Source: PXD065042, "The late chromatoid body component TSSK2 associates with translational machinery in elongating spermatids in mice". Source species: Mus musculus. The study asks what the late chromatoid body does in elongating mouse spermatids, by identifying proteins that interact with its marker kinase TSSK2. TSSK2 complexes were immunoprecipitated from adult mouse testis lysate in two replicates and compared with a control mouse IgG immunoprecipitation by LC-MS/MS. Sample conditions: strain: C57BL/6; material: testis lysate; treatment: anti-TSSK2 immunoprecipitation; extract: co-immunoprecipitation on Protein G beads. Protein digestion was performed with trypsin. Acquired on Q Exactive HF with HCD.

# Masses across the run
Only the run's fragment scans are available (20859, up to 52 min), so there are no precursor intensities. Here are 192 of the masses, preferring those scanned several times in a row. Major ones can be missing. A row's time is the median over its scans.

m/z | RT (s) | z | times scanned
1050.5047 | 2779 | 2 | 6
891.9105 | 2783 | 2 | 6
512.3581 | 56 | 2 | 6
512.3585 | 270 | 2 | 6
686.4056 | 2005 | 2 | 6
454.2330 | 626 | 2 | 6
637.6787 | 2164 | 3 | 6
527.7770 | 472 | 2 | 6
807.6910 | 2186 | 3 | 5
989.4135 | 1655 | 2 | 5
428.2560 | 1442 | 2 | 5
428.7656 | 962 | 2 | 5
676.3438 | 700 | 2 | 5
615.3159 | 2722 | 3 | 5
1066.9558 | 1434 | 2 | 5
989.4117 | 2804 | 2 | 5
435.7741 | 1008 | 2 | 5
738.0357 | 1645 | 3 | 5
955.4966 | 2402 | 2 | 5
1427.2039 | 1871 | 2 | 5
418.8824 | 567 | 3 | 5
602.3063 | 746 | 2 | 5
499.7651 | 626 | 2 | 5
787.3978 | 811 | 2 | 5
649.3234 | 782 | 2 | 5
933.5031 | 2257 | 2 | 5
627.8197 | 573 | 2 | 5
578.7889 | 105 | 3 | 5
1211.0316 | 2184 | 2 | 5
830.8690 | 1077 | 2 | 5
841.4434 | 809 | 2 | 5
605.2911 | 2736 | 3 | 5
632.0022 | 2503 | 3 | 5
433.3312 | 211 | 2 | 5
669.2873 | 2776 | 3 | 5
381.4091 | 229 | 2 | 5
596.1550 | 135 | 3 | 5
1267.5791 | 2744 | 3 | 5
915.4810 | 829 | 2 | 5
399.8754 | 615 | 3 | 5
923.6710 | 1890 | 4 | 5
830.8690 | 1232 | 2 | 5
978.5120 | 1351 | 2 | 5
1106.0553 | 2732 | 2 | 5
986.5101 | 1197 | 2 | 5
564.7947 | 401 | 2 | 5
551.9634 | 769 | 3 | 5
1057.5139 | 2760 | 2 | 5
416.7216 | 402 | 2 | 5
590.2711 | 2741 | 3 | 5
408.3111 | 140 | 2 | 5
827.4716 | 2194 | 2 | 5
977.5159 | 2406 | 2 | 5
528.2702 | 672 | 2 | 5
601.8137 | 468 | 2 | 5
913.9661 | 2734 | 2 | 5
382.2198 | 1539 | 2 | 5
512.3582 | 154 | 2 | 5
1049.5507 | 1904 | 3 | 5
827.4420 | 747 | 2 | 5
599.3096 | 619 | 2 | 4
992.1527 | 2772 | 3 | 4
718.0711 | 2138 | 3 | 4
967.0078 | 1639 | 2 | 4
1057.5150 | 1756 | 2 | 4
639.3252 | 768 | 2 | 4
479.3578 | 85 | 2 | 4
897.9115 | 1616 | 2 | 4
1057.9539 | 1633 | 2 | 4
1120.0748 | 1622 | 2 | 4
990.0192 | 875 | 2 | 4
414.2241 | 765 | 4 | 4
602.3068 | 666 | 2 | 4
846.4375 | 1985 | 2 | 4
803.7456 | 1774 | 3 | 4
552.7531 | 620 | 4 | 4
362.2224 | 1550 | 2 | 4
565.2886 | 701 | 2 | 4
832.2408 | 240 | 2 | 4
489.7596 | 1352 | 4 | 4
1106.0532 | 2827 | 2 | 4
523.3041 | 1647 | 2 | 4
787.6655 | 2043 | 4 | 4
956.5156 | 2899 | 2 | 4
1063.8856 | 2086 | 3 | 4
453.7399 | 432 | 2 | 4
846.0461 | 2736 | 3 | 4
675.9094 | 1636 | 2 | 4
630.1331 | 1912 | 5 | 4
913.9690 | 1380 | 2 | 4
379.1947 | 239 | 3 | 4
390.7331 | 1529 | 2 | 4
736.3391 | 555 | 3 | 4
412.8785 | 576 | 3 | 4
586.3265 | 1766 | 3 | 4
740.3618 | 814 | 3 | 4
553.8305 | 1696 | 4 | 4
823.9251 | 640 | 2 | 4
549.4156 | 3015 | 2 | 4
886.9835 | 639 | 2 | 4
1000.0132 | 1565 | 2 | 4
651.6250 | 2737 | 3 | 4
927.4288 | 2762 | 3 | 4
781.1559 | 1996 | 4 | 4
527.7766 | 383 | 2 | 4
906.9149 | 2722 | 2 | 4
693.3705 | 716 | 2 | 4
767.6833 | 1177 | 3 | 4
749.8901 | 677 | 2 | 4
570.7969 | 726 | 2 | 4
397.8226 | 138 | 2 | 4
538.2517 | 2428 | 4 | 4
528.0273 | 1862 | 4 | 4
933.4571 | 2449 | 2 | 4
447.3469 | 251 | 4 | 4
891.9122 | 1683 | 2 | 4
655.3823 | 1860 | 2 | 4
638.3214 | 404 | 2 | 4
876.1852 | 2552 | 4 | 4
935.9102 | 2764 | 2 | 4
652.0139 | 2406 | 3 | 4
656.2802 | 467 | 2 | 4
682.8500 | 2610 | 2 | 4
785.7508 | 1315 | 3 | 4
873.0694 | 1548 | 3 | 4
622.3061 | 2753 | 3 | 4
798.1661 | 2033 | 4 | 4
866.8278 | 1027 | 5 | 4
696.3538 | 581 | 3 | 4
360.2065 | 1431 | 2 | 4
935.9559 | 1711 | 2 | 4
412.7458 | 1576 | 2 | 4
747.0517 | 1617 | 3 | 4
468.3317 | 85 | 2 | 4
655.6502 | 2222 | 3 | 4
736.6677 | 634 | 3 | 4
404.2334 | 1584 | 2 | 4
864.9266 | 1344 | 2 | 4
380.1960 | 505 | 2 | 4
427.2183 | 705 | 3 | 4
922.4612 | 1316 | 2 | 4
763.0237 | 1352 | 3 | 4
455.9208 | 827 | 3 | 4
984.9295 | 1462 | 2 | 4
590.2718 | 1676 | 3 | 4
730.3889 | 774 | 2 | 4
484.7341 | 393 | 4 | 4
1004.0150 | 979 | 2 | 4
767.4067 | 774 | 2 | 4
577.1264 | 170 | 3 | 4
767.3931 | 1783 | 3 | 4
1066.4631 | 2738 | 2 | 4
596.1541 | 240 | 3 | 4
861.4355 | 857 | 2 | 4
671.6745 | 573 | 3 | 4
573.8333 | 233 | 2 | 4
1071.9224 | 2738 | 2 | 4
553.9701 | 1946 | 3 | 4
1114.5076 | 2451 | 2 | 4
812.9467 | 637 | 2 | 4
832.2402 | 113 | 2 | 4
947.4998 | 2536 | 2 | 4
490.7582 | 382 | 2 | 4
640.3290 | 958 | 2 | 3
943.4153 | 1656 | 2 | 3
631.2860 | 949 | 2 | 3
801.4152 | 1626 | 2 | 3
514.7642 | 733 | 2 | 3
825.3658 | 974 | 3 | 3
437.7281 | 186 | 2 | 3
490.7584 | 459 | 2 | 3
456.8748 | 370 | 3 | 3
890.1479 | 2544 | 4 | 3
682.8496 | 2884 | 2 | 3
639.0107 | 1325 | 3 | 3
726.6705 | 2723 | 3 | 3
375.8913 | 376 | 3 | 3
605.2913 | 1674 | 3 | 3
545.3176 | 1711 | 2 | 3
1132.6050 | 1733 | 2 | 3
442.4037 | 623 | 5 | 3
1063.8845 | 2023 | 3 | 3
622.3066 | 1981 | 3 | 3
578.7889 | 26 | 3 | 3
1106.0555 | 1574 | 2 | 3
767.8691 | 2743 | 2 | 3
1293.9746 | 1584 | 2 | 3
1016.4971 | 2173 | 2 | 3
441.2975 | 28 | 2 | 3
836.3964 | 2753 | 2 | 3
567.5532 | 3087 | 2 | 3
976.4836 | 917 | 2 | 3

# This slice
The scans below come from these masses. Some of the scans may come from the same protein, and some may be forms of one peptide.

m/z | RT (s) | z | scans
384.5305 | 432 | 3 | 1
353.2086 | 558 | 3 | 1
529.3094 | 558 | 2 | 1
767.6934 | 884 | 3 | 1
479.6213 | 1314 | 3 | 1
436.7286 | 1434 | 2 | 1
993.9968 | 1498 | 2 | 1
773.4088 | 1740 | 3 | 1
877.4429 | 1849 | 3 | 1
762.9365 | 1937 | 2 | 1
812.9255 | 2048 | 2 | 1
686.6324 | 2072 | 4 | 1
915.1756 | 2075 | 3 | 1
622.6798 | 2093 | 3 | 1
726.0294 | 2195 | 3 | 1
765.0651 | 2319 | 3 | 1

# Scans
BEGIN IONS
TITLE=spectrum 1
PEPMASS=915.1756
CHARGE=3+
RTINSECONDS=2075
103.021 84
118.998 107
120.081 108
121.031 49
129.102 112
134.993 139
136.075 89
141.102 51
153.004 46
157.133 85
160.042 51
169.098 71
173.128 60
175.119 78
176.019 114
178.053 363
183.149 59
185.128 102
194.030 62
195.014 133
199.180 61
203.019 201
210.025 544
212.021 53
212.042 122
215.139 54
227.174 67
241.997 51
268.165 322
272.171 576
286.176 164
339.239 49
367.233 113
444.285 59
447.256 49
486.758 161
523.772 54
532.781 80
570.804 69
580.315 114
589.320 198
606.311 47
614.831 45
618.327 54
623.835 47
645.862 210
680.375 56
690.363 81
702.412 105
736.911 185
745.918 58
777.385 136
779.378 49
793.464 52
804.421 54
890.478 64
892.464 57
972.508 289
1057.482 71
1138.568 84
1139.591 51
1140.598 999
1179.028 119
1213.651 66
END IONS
Matches: {"NKHAAQELATLLLSLPAPASVQQQSK": 0.90}
Source protein: E3 ubiquitin-protein ligase UBR4 (Ubr4, A2AN08)
Peak labels: y1-H2O 129.102, int(LAT-H2O) 268.165, int(LAT) 286.176, y9 2+ 486.758, b10-H2O 2+ 523.772, b10 2+ 532.781, y11 2+ 570.804, b11-H2O 2+ 580.315, b11 2+ 589.320, y5 618.327, b12 2+ 645.862, b13 2+ 702.412, b14-H2O 2+ 736.911, b14 2+ 745.918, b7 779.378, b15-H2O 2+ 793.464, y7 804.421, b8 892.464, y9 972.508, y11 1140.598

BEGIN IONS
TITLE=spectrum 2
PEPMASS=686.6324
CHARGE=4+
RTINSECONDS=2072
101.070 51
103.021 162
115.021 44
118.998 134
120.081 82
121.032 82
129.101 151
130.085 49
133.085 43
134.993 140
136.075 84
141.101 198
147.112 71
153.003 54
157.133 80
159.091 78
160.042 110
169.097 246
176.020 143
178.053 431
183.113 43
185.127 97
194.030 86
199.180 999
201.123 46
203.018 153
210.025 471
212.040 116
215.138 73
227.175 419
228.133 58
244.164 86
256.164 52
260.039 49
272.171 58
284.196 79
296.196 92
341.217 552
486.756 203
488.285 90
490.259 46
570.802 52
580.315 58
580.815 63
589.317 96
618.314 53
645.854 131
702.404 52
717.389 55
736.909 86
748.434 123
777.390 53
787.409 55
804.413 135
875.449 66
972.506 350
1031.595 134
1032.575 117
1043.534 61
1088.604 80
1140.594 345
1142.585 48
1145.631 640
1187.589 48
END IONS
The same neutral mass as scan 1, at another charge and at about the same time. Shared peaks include that scan's b12 2+, b13 2+, y5, y7, y9, y9 2+, y11 and y11 2+.
Matches: {"NKHAAQELATLLLSLPAPASVQQQSK": 0.90}
Source protein: E3 ubiquitin-protein ligase UBR4 (Ubr4, A2AN08)
Peak labels: imm(Q) 101.070, y1-H2O 129.101, y1-NH3 130.085, y1 147.112, y9 2+ 486.756, y4 490.259, y11 2+ 570.802, b11-H2O 2+ 580.315, b11-H2O 2+ isotope 580.815, b11 2+ 589.317, y5 618.314, b12 2+ 645.854, b13 2+ 702.404, y6 717.389, b14-H2O 2+ 736.909, y7 804.413, y8 875.449, y9 972.506, y10 1043.534, y11 1140.594

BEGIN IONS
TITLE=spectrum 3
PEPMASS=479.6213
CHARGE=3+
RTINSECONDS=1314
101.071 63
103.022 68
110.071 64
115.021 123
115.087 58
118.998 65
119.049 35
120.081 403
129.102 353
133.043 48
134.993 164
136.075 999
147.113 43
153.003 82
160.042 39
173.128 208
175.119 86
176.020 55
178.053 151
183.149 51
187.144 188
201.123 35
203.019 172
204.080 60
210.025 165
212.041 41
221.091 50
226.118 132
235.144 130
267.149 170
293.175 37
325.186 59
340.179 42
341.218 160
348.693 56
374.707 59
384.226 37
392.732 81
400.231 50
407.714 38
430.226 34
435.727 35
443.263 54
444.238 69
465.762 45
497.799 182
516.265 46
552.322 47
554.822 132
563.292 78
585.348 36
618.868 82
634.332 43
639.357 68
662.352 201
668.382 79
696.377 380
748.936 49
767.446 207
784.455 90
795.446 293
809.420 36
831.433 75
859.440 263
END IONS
Matches: {"SLKNPIPLWGRR": 0.90}
Source protein: Serine/threonine-protein kinase 31 (Stk31, Q99MW1)
Peak labels: a2 173.128, y1 175.119, b2 201.123, y6 2+ 392.732, b4 443.263, y8 2+ 497.799, y9 2+ 554.822, y10 2+ 618.868, y6 784.455

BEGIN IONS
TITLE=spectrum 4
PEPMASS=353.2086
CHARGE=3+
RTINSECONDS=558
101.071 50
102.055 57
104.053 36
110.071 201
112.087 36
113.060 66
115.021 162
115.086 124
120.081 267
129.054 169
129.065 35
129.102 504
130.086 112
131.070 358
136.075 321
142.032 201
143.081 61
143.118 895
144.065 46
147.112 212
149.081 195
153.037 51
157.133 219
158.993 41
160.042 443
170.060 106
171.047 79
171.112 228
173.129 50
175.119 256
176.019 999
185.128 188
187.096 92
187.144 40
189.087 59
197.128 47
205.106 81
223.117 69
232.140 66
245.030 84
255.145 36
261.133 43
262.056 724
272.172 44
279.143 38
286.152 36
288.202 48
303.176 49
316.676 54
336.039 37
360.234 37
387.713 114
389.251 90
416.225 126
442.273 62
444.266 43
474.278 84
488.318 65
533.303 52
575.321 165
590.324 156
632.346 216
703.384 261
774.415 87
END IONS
Matches: {"GLLAAGTNKGR": 0.99}
Source protein: Intraflagellar transport protein 140 homolog (Ift140, E9PY46)
Peak labels: imm(R-NH3) 112.087, a2 143.118, b2 171.112, y1 175.119, y2 232.140, y6 2+ 316.676, y3 360.234, y8 2+ 387.713, y4 474.278, y5 575.321, y6 632.346, y7 703.384, y8 774.415

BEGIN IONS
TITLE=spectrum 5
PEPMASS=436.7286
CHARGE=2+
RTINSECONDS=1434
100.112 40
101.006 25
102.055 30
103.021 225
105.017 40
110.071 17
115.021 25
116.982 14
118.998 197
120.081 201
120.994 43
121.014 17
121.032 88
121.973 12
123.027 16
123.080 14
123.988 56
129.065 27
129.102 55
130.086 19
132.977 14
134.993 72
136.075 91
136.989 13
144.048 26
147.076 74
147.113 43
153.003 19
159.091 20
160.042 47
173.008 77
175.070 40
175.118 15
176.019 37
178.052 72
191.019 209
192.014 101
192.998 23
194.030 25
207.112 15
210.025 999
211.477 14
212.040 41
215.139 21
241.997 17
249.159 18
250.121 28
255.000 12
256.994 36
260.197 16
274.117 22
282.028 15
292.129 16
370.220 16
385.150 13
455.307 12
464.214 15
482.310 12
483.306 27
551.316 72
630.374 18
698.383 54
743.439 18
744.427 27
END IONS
Matches: {"SSFGSFLK": 0.90}
Source protein: Intraflagellar transport protein 140 homolog (Ift140, E9PY46)
Peak labels: imm(F) 120.081, y1-H2O 129.102, y1-NH3 130.086, a2 147.076, y1 147.113, b2 175.070, y2 260.197, y5 551.316, y6 698.383

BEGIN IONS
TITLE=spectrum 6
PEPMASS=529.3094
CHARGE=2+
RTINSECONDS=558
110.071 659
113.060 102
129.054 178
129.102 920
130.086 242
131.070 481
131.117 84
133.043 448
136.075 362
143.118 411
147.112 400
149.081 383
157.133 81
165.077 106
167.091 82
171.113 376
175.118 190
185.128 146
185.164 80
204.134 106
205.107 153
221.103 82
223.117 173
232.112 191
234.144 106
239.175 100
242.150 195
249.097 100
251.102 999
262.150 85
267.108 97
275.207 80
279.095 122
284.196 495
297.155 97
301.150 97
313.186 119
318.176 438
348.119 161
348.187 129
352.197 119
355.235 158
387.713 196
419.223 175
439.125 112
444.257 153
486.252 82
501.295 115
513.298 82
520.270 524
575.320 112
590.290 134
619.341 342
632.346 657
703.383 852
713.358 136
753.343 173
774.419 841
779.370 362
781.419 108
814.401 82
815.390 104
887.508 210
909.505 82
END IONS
The same neutral mass as scan 4, in a different charge state and at about the same time. The peaks in common include that scan's b2, y1, y5, y6, y7, y8 and y8 2+.
Matches: {"GLLAAGTNKGR": 0.99}
Source protein: Intraflagellar transport protein 140 homolog (Ift140, E9PY46)
Peak labels: a2 143.118, b2 171.113, y1 175.118, b3 284.196, int(AAGT) 301.150, int(LAAG) 313.186, y7 2+ 352.197, b4 355.235, y8 2+ 387.713, y9 2+ 444.257, y5 575.320, y6 632.346, y7 703.383, y8 774.419, y9 887.508

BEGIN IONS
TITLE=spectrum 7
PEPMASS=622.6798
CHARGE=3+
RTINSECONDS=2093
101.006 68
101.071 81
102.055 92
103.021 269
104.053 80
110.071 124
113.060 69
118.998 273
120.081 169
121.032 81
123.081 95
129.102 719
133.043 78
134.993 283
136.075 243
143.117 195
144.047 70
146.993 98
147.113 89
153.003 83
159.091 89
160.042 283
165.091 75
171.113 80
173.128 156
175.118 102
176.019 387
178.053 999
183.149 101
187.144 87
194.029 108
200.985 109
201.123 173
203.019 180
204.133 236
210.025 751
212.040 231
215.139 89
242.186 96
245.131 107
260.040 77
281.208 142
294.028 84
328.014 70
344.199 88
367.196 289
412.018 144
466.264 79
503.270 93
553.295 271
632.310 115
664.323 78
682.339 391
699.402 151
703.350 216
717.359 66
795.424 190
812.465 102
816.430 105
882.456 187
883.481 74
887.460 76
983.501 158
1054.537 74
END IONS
Matches: {"LKTLQDLATSLESVYGK": 0.99}
Source protein: Serine/threonine-protein kinase 31 (Stk31, Q99MW1)
Peak labels: imm(Q) 101.071, imm(E) 102.055, y1-H2O 129.102, imm(Y) 136.075, y1 147.113, y2 204.133, b2 242.186, y3 367.196, y4 466.264, y5 553.295, y6-H2O 664.323, y6 682.339, b6 699.402, y7 795.424, y8 882.456, y9 983.501, y10 1054.537

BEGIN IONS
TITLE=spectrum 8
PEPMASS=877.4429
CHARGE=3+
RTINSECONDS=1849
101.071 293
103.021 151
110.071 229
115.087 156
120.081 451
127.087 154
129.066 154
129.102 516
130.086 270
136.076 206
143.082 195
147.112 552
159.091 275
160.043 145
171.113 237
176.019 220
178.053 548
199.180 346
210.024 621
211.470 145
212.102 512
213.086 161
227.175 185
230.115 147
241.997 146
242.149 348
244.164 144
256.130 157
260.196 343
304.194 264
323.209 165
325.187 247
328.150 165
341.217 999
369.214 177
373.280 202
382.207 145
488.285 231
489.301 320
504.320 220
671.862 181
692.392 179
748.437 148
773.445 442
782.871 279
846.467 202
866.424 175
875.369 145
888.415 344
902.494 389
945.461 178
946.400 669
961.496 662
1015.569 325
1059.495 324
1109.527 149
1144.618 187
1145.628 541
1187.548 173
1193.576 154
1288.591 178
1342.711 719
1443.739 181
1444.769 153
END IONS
Matches: {"GAEGKDMWALQTPTELEGNITQIK": 0.99}
Source protein: Intraflagellar transport protein 140 homolog (Ift140, E9PY46)
Peak labels: a2 101.071, b2 129.066, y1-H2O 129.102, y1-NH3 130.086, y1 147.112, imm(W) 159.091, a3 230.115, y2 260.196, int(PTE) 328.150, y4 489.301, y12 2+ 671.862, y7 773.445, b8 875.369, y8 902.494, b9 946.400, y9 1015.569, b10 1059.495, y10 1144.618, b11 1187.548, b12 1288.591, y12 1342.711

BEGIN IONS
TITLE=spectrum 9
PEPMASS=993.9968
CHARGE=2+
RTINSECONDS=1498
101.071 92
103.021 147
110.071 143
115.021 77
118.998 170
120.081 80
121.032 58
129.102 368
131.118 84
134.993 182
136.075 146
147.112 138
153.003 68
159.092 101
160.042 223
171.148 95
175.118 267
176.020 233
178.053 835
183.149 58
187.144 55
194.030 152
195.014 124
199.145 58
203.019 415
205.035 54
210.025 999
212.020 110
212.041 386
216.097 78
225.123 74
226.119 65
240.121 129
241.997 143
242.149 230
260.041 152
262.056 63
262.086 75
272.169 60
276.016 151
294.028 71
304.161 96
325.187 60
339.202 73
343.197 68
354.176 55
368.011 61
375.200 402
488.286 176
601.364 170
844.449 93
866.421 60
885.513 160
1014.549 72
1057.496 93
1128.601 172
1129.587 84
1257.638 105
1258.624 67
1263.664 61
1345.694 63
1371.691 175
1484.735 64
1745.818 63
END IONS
Matches: {"IQTC(cam)LNENEGNILIAER": 0.99}
Source protein: Serine/threonine-protein kinase 31 (Stk31, Q99MW1)
Peak labels: imm(Q) 101.071, y1 175.118, b2-NH3 225.123, b2 242.149, y2 304.161, b3-H2O 325.187, b3 343.197, y3 375.200, y4 488.286, y5 601.364, y8 885.513, y9 1014.549, y10 1128.601, y11 1257.638, y12 1371.691

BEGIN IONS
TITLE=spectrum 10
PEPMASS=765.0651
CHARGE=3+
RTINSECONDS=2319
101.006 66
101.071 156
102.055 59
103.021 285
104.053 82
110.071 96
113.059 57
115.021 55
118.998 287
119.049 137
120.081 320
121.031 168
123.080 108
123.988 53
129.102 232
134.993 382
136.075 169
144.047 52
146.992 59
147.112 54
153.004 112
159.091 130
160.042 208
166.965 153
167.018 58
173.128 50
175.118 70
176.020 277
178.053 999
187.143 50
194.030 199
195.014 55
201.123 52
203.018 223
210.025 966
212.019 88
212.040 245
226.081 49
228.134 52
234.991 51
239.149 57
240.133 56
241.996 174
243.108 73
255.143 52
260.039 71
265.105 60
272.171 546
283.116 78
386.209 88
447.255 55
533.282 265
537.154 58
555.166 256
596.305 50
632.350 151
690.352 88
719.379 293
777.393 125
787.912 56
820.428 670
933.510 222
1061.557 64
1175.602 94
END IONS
Matches: {"QKEVQMNFLNQLTSVFNPR": 0.99}
Source protein: E3 ubiquitin-protein ligase UBR4 (Ubr4, A2AN08)
Peak labels: a1 101.071, imm(E) 102.055, imm(M) 104.053, b2-H2O 2+ 120.081, y1 175.118, b2-H2O 239.149, b2-NH3 240.133, y2-NH3 255.143, y2 272.171, y4 533.282, b5-NH3 596.305, y5 632.350, y6 719.379, y7 820.428, y8 933.510, y9 1061.557, y10 1175.602

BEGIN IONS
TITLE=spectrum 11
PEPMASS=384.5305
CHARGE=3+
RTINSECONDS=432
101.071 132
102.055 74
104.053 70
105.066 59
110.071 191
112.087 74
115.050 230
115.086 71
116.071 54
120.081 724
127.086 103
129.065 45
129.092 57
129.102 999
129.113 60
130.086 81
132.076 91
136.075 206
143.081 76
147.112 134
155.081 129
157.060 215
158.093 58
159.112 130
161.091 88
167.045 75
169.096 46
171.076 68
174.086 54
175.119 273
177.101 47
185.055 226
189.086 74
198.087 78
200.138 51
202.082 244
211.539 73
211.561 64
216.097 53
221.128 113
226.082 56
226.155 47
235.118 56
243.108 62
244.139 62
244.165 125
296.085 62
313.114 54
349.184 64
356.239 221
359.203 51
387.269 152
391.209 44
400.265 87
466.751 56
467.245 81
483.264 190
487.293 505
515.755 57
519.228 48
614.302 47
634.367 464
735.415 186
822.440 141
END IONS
Matches: {"SNQSTFSRPK": 0.99}
Source protein: Serine/threonine-protein kinase 31 (Stk31, Q99MW1)
Peak labels: imm(Q) 101.071, imm(R-NH3) 112.087, imm(F) 120.081, y1-H2O 129.102, imm(R) 129.113, y1-NH3 130.086, y1 147.112, a2 174.086, b2-NH3 185.055, b2 202.082, y2-H2O 226.155, y2 244.165, b3-NH3 313.114, y6-H2O 2+ 359.203, int(FSR) 391.209, y3 400.265, y8-H2O 2+ 466.751, y8-NH3 2+ 467.245, y4 487.293, y5 634.367, y6 735.415, y7 822.440

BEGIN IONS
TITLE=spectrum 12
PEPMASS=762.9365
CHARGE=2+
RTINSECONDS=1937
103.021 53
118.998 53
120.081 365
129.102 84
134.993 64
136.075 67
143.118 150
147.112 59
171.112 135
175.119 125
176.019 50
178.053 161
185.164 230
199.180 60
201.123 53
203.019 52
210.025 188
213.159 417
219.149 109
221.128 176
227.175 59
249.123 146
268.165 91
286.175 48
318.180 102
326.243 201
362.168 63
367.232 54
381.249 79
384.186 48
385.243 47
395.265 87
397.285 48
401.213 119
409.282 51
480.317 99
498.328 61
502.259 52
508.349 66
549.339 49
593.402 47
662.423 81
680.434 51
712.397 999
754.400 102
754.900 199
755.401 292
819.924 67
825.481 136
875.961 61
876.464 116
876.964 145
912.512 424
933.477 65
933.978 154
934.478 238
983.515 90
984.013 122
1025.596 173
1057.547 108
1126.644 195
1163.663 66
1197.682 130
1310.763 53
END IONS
Matches: {"TFLGSLIFEKEIK": 0.90}
Source protein: Serine/threonine-protein kinase 31 (Stk31, Q99MW1)
Peak labels: imm(F) 120.081, y1-H2O 129.102, y1 147.112, a2 221.128, b2 249.123, b4-H2O 401.213, y10 1163.663
Probable second peptide in the scan: VLLATLSIPITPER/2 at m/z 761.96, with y1 175.119, b2 213.159, b3 326.243, b5 498.328, y4 502.259, y6 712.397, y7 825.481, y8 912.512, y9 1025.596, y10 1126.644, y11 1197.682, y12 1310.763

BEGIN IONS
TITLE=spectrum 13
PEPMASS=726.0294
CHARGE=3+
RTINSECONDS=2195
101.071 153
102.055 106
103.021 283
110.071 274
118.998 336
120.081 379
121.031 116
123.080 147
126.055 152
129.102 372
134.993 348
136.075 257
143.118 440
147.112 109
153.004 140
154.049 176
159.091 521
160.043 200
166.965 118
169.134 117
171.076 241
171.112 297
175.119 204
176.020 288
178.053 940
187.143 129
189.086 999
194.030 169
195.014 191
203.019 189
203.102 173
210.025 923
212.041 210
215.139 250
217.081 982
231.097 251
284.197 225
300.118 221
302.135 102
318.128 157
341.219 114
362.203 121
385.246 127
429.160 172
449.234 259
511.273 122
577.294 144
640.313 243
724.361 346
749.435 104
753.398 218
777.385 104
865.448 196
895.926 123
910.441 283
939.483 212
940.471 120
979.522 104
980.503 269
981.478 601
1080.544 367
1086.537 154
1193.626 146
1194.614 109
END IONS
Matches: {"SETEASLQHLVAWFQSSQK": 0.99}
Source protein: Serine/threonine-protein kinase 31 (Stk31, Q99MW1)
Peak labels: imm(Q) 101.071, imm(E) 102.055, imm(H) 110.071, imm(F) 120.081, y1-H2O 129.102, y1 147.112, imm(W) 159.091, a2 189.086, b2 217.081, int(LVA) 284.197, b3-H2O 300.118, int(TEA) 302.135, b3 318.128, y3 362.203, b4-H2O 429.160, y4 449.234, y5 577.294, y6 724.361, y15 2+ 865.448, y7 910.441, y17 2+ 980.503, y8 981.478, y9 1080.544, y10 1193.626

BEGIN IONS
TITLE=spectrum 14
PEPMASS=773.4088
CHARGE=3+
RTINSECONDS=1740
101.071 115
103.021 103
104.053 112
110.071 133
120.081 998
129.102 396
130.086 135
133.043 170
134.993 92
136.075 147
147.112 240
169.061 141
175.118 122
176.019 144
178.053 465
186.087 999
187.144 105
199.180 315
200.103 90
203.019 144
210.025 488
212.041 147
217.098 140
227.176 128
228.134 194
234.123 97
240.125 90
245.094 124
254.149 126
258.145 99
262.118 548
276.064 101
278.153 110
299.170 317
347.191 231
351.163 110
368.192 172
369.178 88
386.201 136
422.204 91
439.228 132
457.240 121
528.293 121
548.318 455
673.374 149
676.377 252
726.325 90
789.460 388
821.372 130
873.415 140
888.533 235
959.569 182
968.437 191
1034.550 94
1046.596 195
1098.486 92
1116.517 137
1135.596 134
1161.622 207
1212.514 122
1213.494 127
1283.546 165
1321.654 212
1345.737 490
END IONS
Matches: {"ANLSAVQASMPLTSEEALKVMK": 0.90}
Source protein: Serine/threonine-protein kinase 31 (Stk31, Q99MW1)
Peak labels: imm(Q) 101.071, imm(M) 104.053, y1-H2O 129.102, y1-NH3 130.086, y1 147.112, b2-NH3 169.061, b2 186.087, int(SAV) 258.145, y2 278.153, b3 299.170, b4-H2O 368.192, b4-NH3 369.178, b4 386.201, b5-H2O 439.228, b5 457.240, y12 2+ 673.374, y9 1034.550, y10 1135.596, y12 1345.737

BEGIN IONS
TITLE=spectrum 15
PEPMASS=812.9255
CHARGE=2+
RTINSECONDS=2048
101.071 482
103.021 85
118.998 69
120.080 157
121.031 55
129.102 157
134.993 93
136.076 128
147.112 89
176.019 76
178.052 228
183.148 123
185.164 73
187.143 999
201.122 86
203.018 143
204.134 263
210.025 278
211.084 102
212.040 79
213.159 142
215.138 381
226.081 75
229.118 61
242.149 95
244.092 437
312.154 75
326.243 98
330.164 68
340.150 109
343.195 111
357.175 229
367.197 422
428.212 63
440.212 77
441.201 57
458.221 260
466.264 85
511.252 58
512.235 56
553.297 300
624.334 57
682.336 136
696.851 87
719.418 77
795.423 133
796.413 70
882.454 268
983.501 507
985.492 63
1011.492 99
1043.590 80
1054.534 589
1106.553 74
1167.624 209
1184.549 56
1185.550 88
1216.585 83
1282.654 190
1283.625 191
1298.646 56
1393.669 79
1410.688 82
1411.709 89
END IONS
Compared with scan 7, the neutral mass is about 241.18 Da lighter. Recurring here: that scan's y3, y4, y5, y6, y7, y8, y9 and y10. Shifted by that mass: that scan's b6 to 458.221 (b4 here).
Matches: {"TLQDLATSLESVYGK": 0.99}
Source protein: Serine/threonine-protein kinase 31 (Stk31, Q99MW1)
Peak labels: imm(Q) 101.071, y1-H2O 129.102, imm(Y) 136.076, y1 147.112, a2 187.143, int(SL) 201.122, y2 204.134, b2 215.138, int(DL) 229.118, int(LQ) 242.149, int(QD) 244.092, int(SLE-H2O) 312.154, int(SLE) 330.164, b3 343.195, int(LQD) 357.175, y3 367.197, int(QDLA) 428.212, b4-H2O 440.212, b4-NH3 441.201, b4 458.221, y4 466.264, y5 553.297, b6-H2O 624.334, y6 682.336, y13-H2O 2+ 696.851, y7 795.423, y8 882.454, y9 983.501, y10 1054.534, y11 1167.624, y12 1282.654, y13-NH3 1393.669, y13 1410.688

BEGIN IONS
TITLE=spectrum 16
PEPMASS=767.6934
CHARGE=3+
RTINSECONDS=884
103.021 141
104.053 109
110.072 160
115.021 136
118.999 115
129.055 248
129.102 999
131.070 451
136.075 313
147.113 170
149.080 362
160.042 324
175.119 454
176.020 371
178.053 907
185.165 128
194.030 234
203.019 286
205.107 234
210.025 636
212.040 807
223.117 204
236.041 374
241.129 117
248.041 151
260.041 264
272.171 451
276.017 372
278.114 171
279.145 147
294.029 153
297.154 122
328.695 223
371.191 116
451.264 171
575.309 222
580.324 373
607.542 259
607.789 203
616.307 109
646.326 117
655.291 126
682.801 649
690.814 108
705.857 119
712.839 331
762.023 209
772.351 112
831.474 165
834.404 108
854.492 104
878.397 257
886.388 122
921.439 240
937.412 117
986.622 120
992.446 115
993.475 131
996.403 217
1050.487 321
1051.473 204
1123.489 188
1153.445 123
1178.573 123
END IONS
Matches: {"RTPSSGMSSTMKESAFQSEPR": 0.90}
Source protein: E3 ubiquitin-protein ligase UBR4 (Ubr4, A2AN08)
Peak labels: imm(M) 104.053, y1 175.119, b2-NH3 241.129, y2 272.171, y5 616.307, b13 2+ 690.814, precursor-NH3 3+ 762.023, y7 834.404, y16-NH3 2+ 878.397, y8 921.439, b10 992.446, y9 1050.487, b11 1123.489, y10 1178.573

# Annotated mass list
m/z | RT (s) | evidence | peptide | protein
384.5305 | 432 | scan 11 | SNQSTFSRPK | Stk31
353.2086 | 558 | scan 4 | GLLAAGTNKGR | Ift140
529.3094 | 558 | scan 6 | GLLAAGTNKGR | Ift140
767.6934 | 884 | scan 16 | RTPSSGMSSTMKESAFQSEPR | Ubr4
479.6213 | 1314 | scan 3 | SLKNPIPLWGRR | Stk31
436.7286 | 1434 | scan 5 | SSFGSFLK | Ift140
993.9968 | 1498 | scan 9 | IQTC(cam)LNENEGNILIAER | Stk31
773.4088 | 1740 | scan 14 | ANLSAVQASMPLTSEEALKVMK | Stk31
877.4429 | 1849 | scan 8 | GAEGKDMWALQTPTELEGNITQIK | Ift140
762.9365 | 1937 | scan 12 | TFLGSLIFEKEIK | Stk31
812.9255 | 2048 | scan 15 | TLQDLATSLESVYGK | Stk31
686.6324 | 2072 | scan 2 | NKHAAQELATLLLSLPAPASVQQQSK | Ubr4
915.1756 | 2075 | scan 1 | NKHAAQELATLLLSLPAPASVQQQSK | Ubr4
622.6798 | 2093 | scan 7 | LKTLQDLATSLESVYGK | Stk31
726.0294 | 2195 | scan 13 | SETEASLQHLVAWFQSSQK | Stk31
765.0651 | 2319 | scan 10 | QKEVQMNFLNQLTSVFNPR | Ubr4

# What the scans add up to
- Scans 1, 2, 10 and 16: 3 peptides of E3 ubiquitin-protein ligase UBR4 (Ubr4, A2AN08). These scans cover residues 186-204, 1729-1749 and 2499-2524 of its 5180 residues.
- Scans 3, 7, 9, 11, 12, 13, 14 and 15: 8 peptides of Serine/threonine-protein kinase 31 (Stk31, Q99MW1). These scans cover residues 164-176, 235-256, 425-441, 468-484, 515-533 and 816-837 of its 1018 residues.
- Scans 4, 5, 6 and 8: 3 peptides of Intraflagellar transport protein 140 homolog (Ift140, E9PY46). These scans cover residues 189-196, 337-347 and 362-385 of its 1464 residues.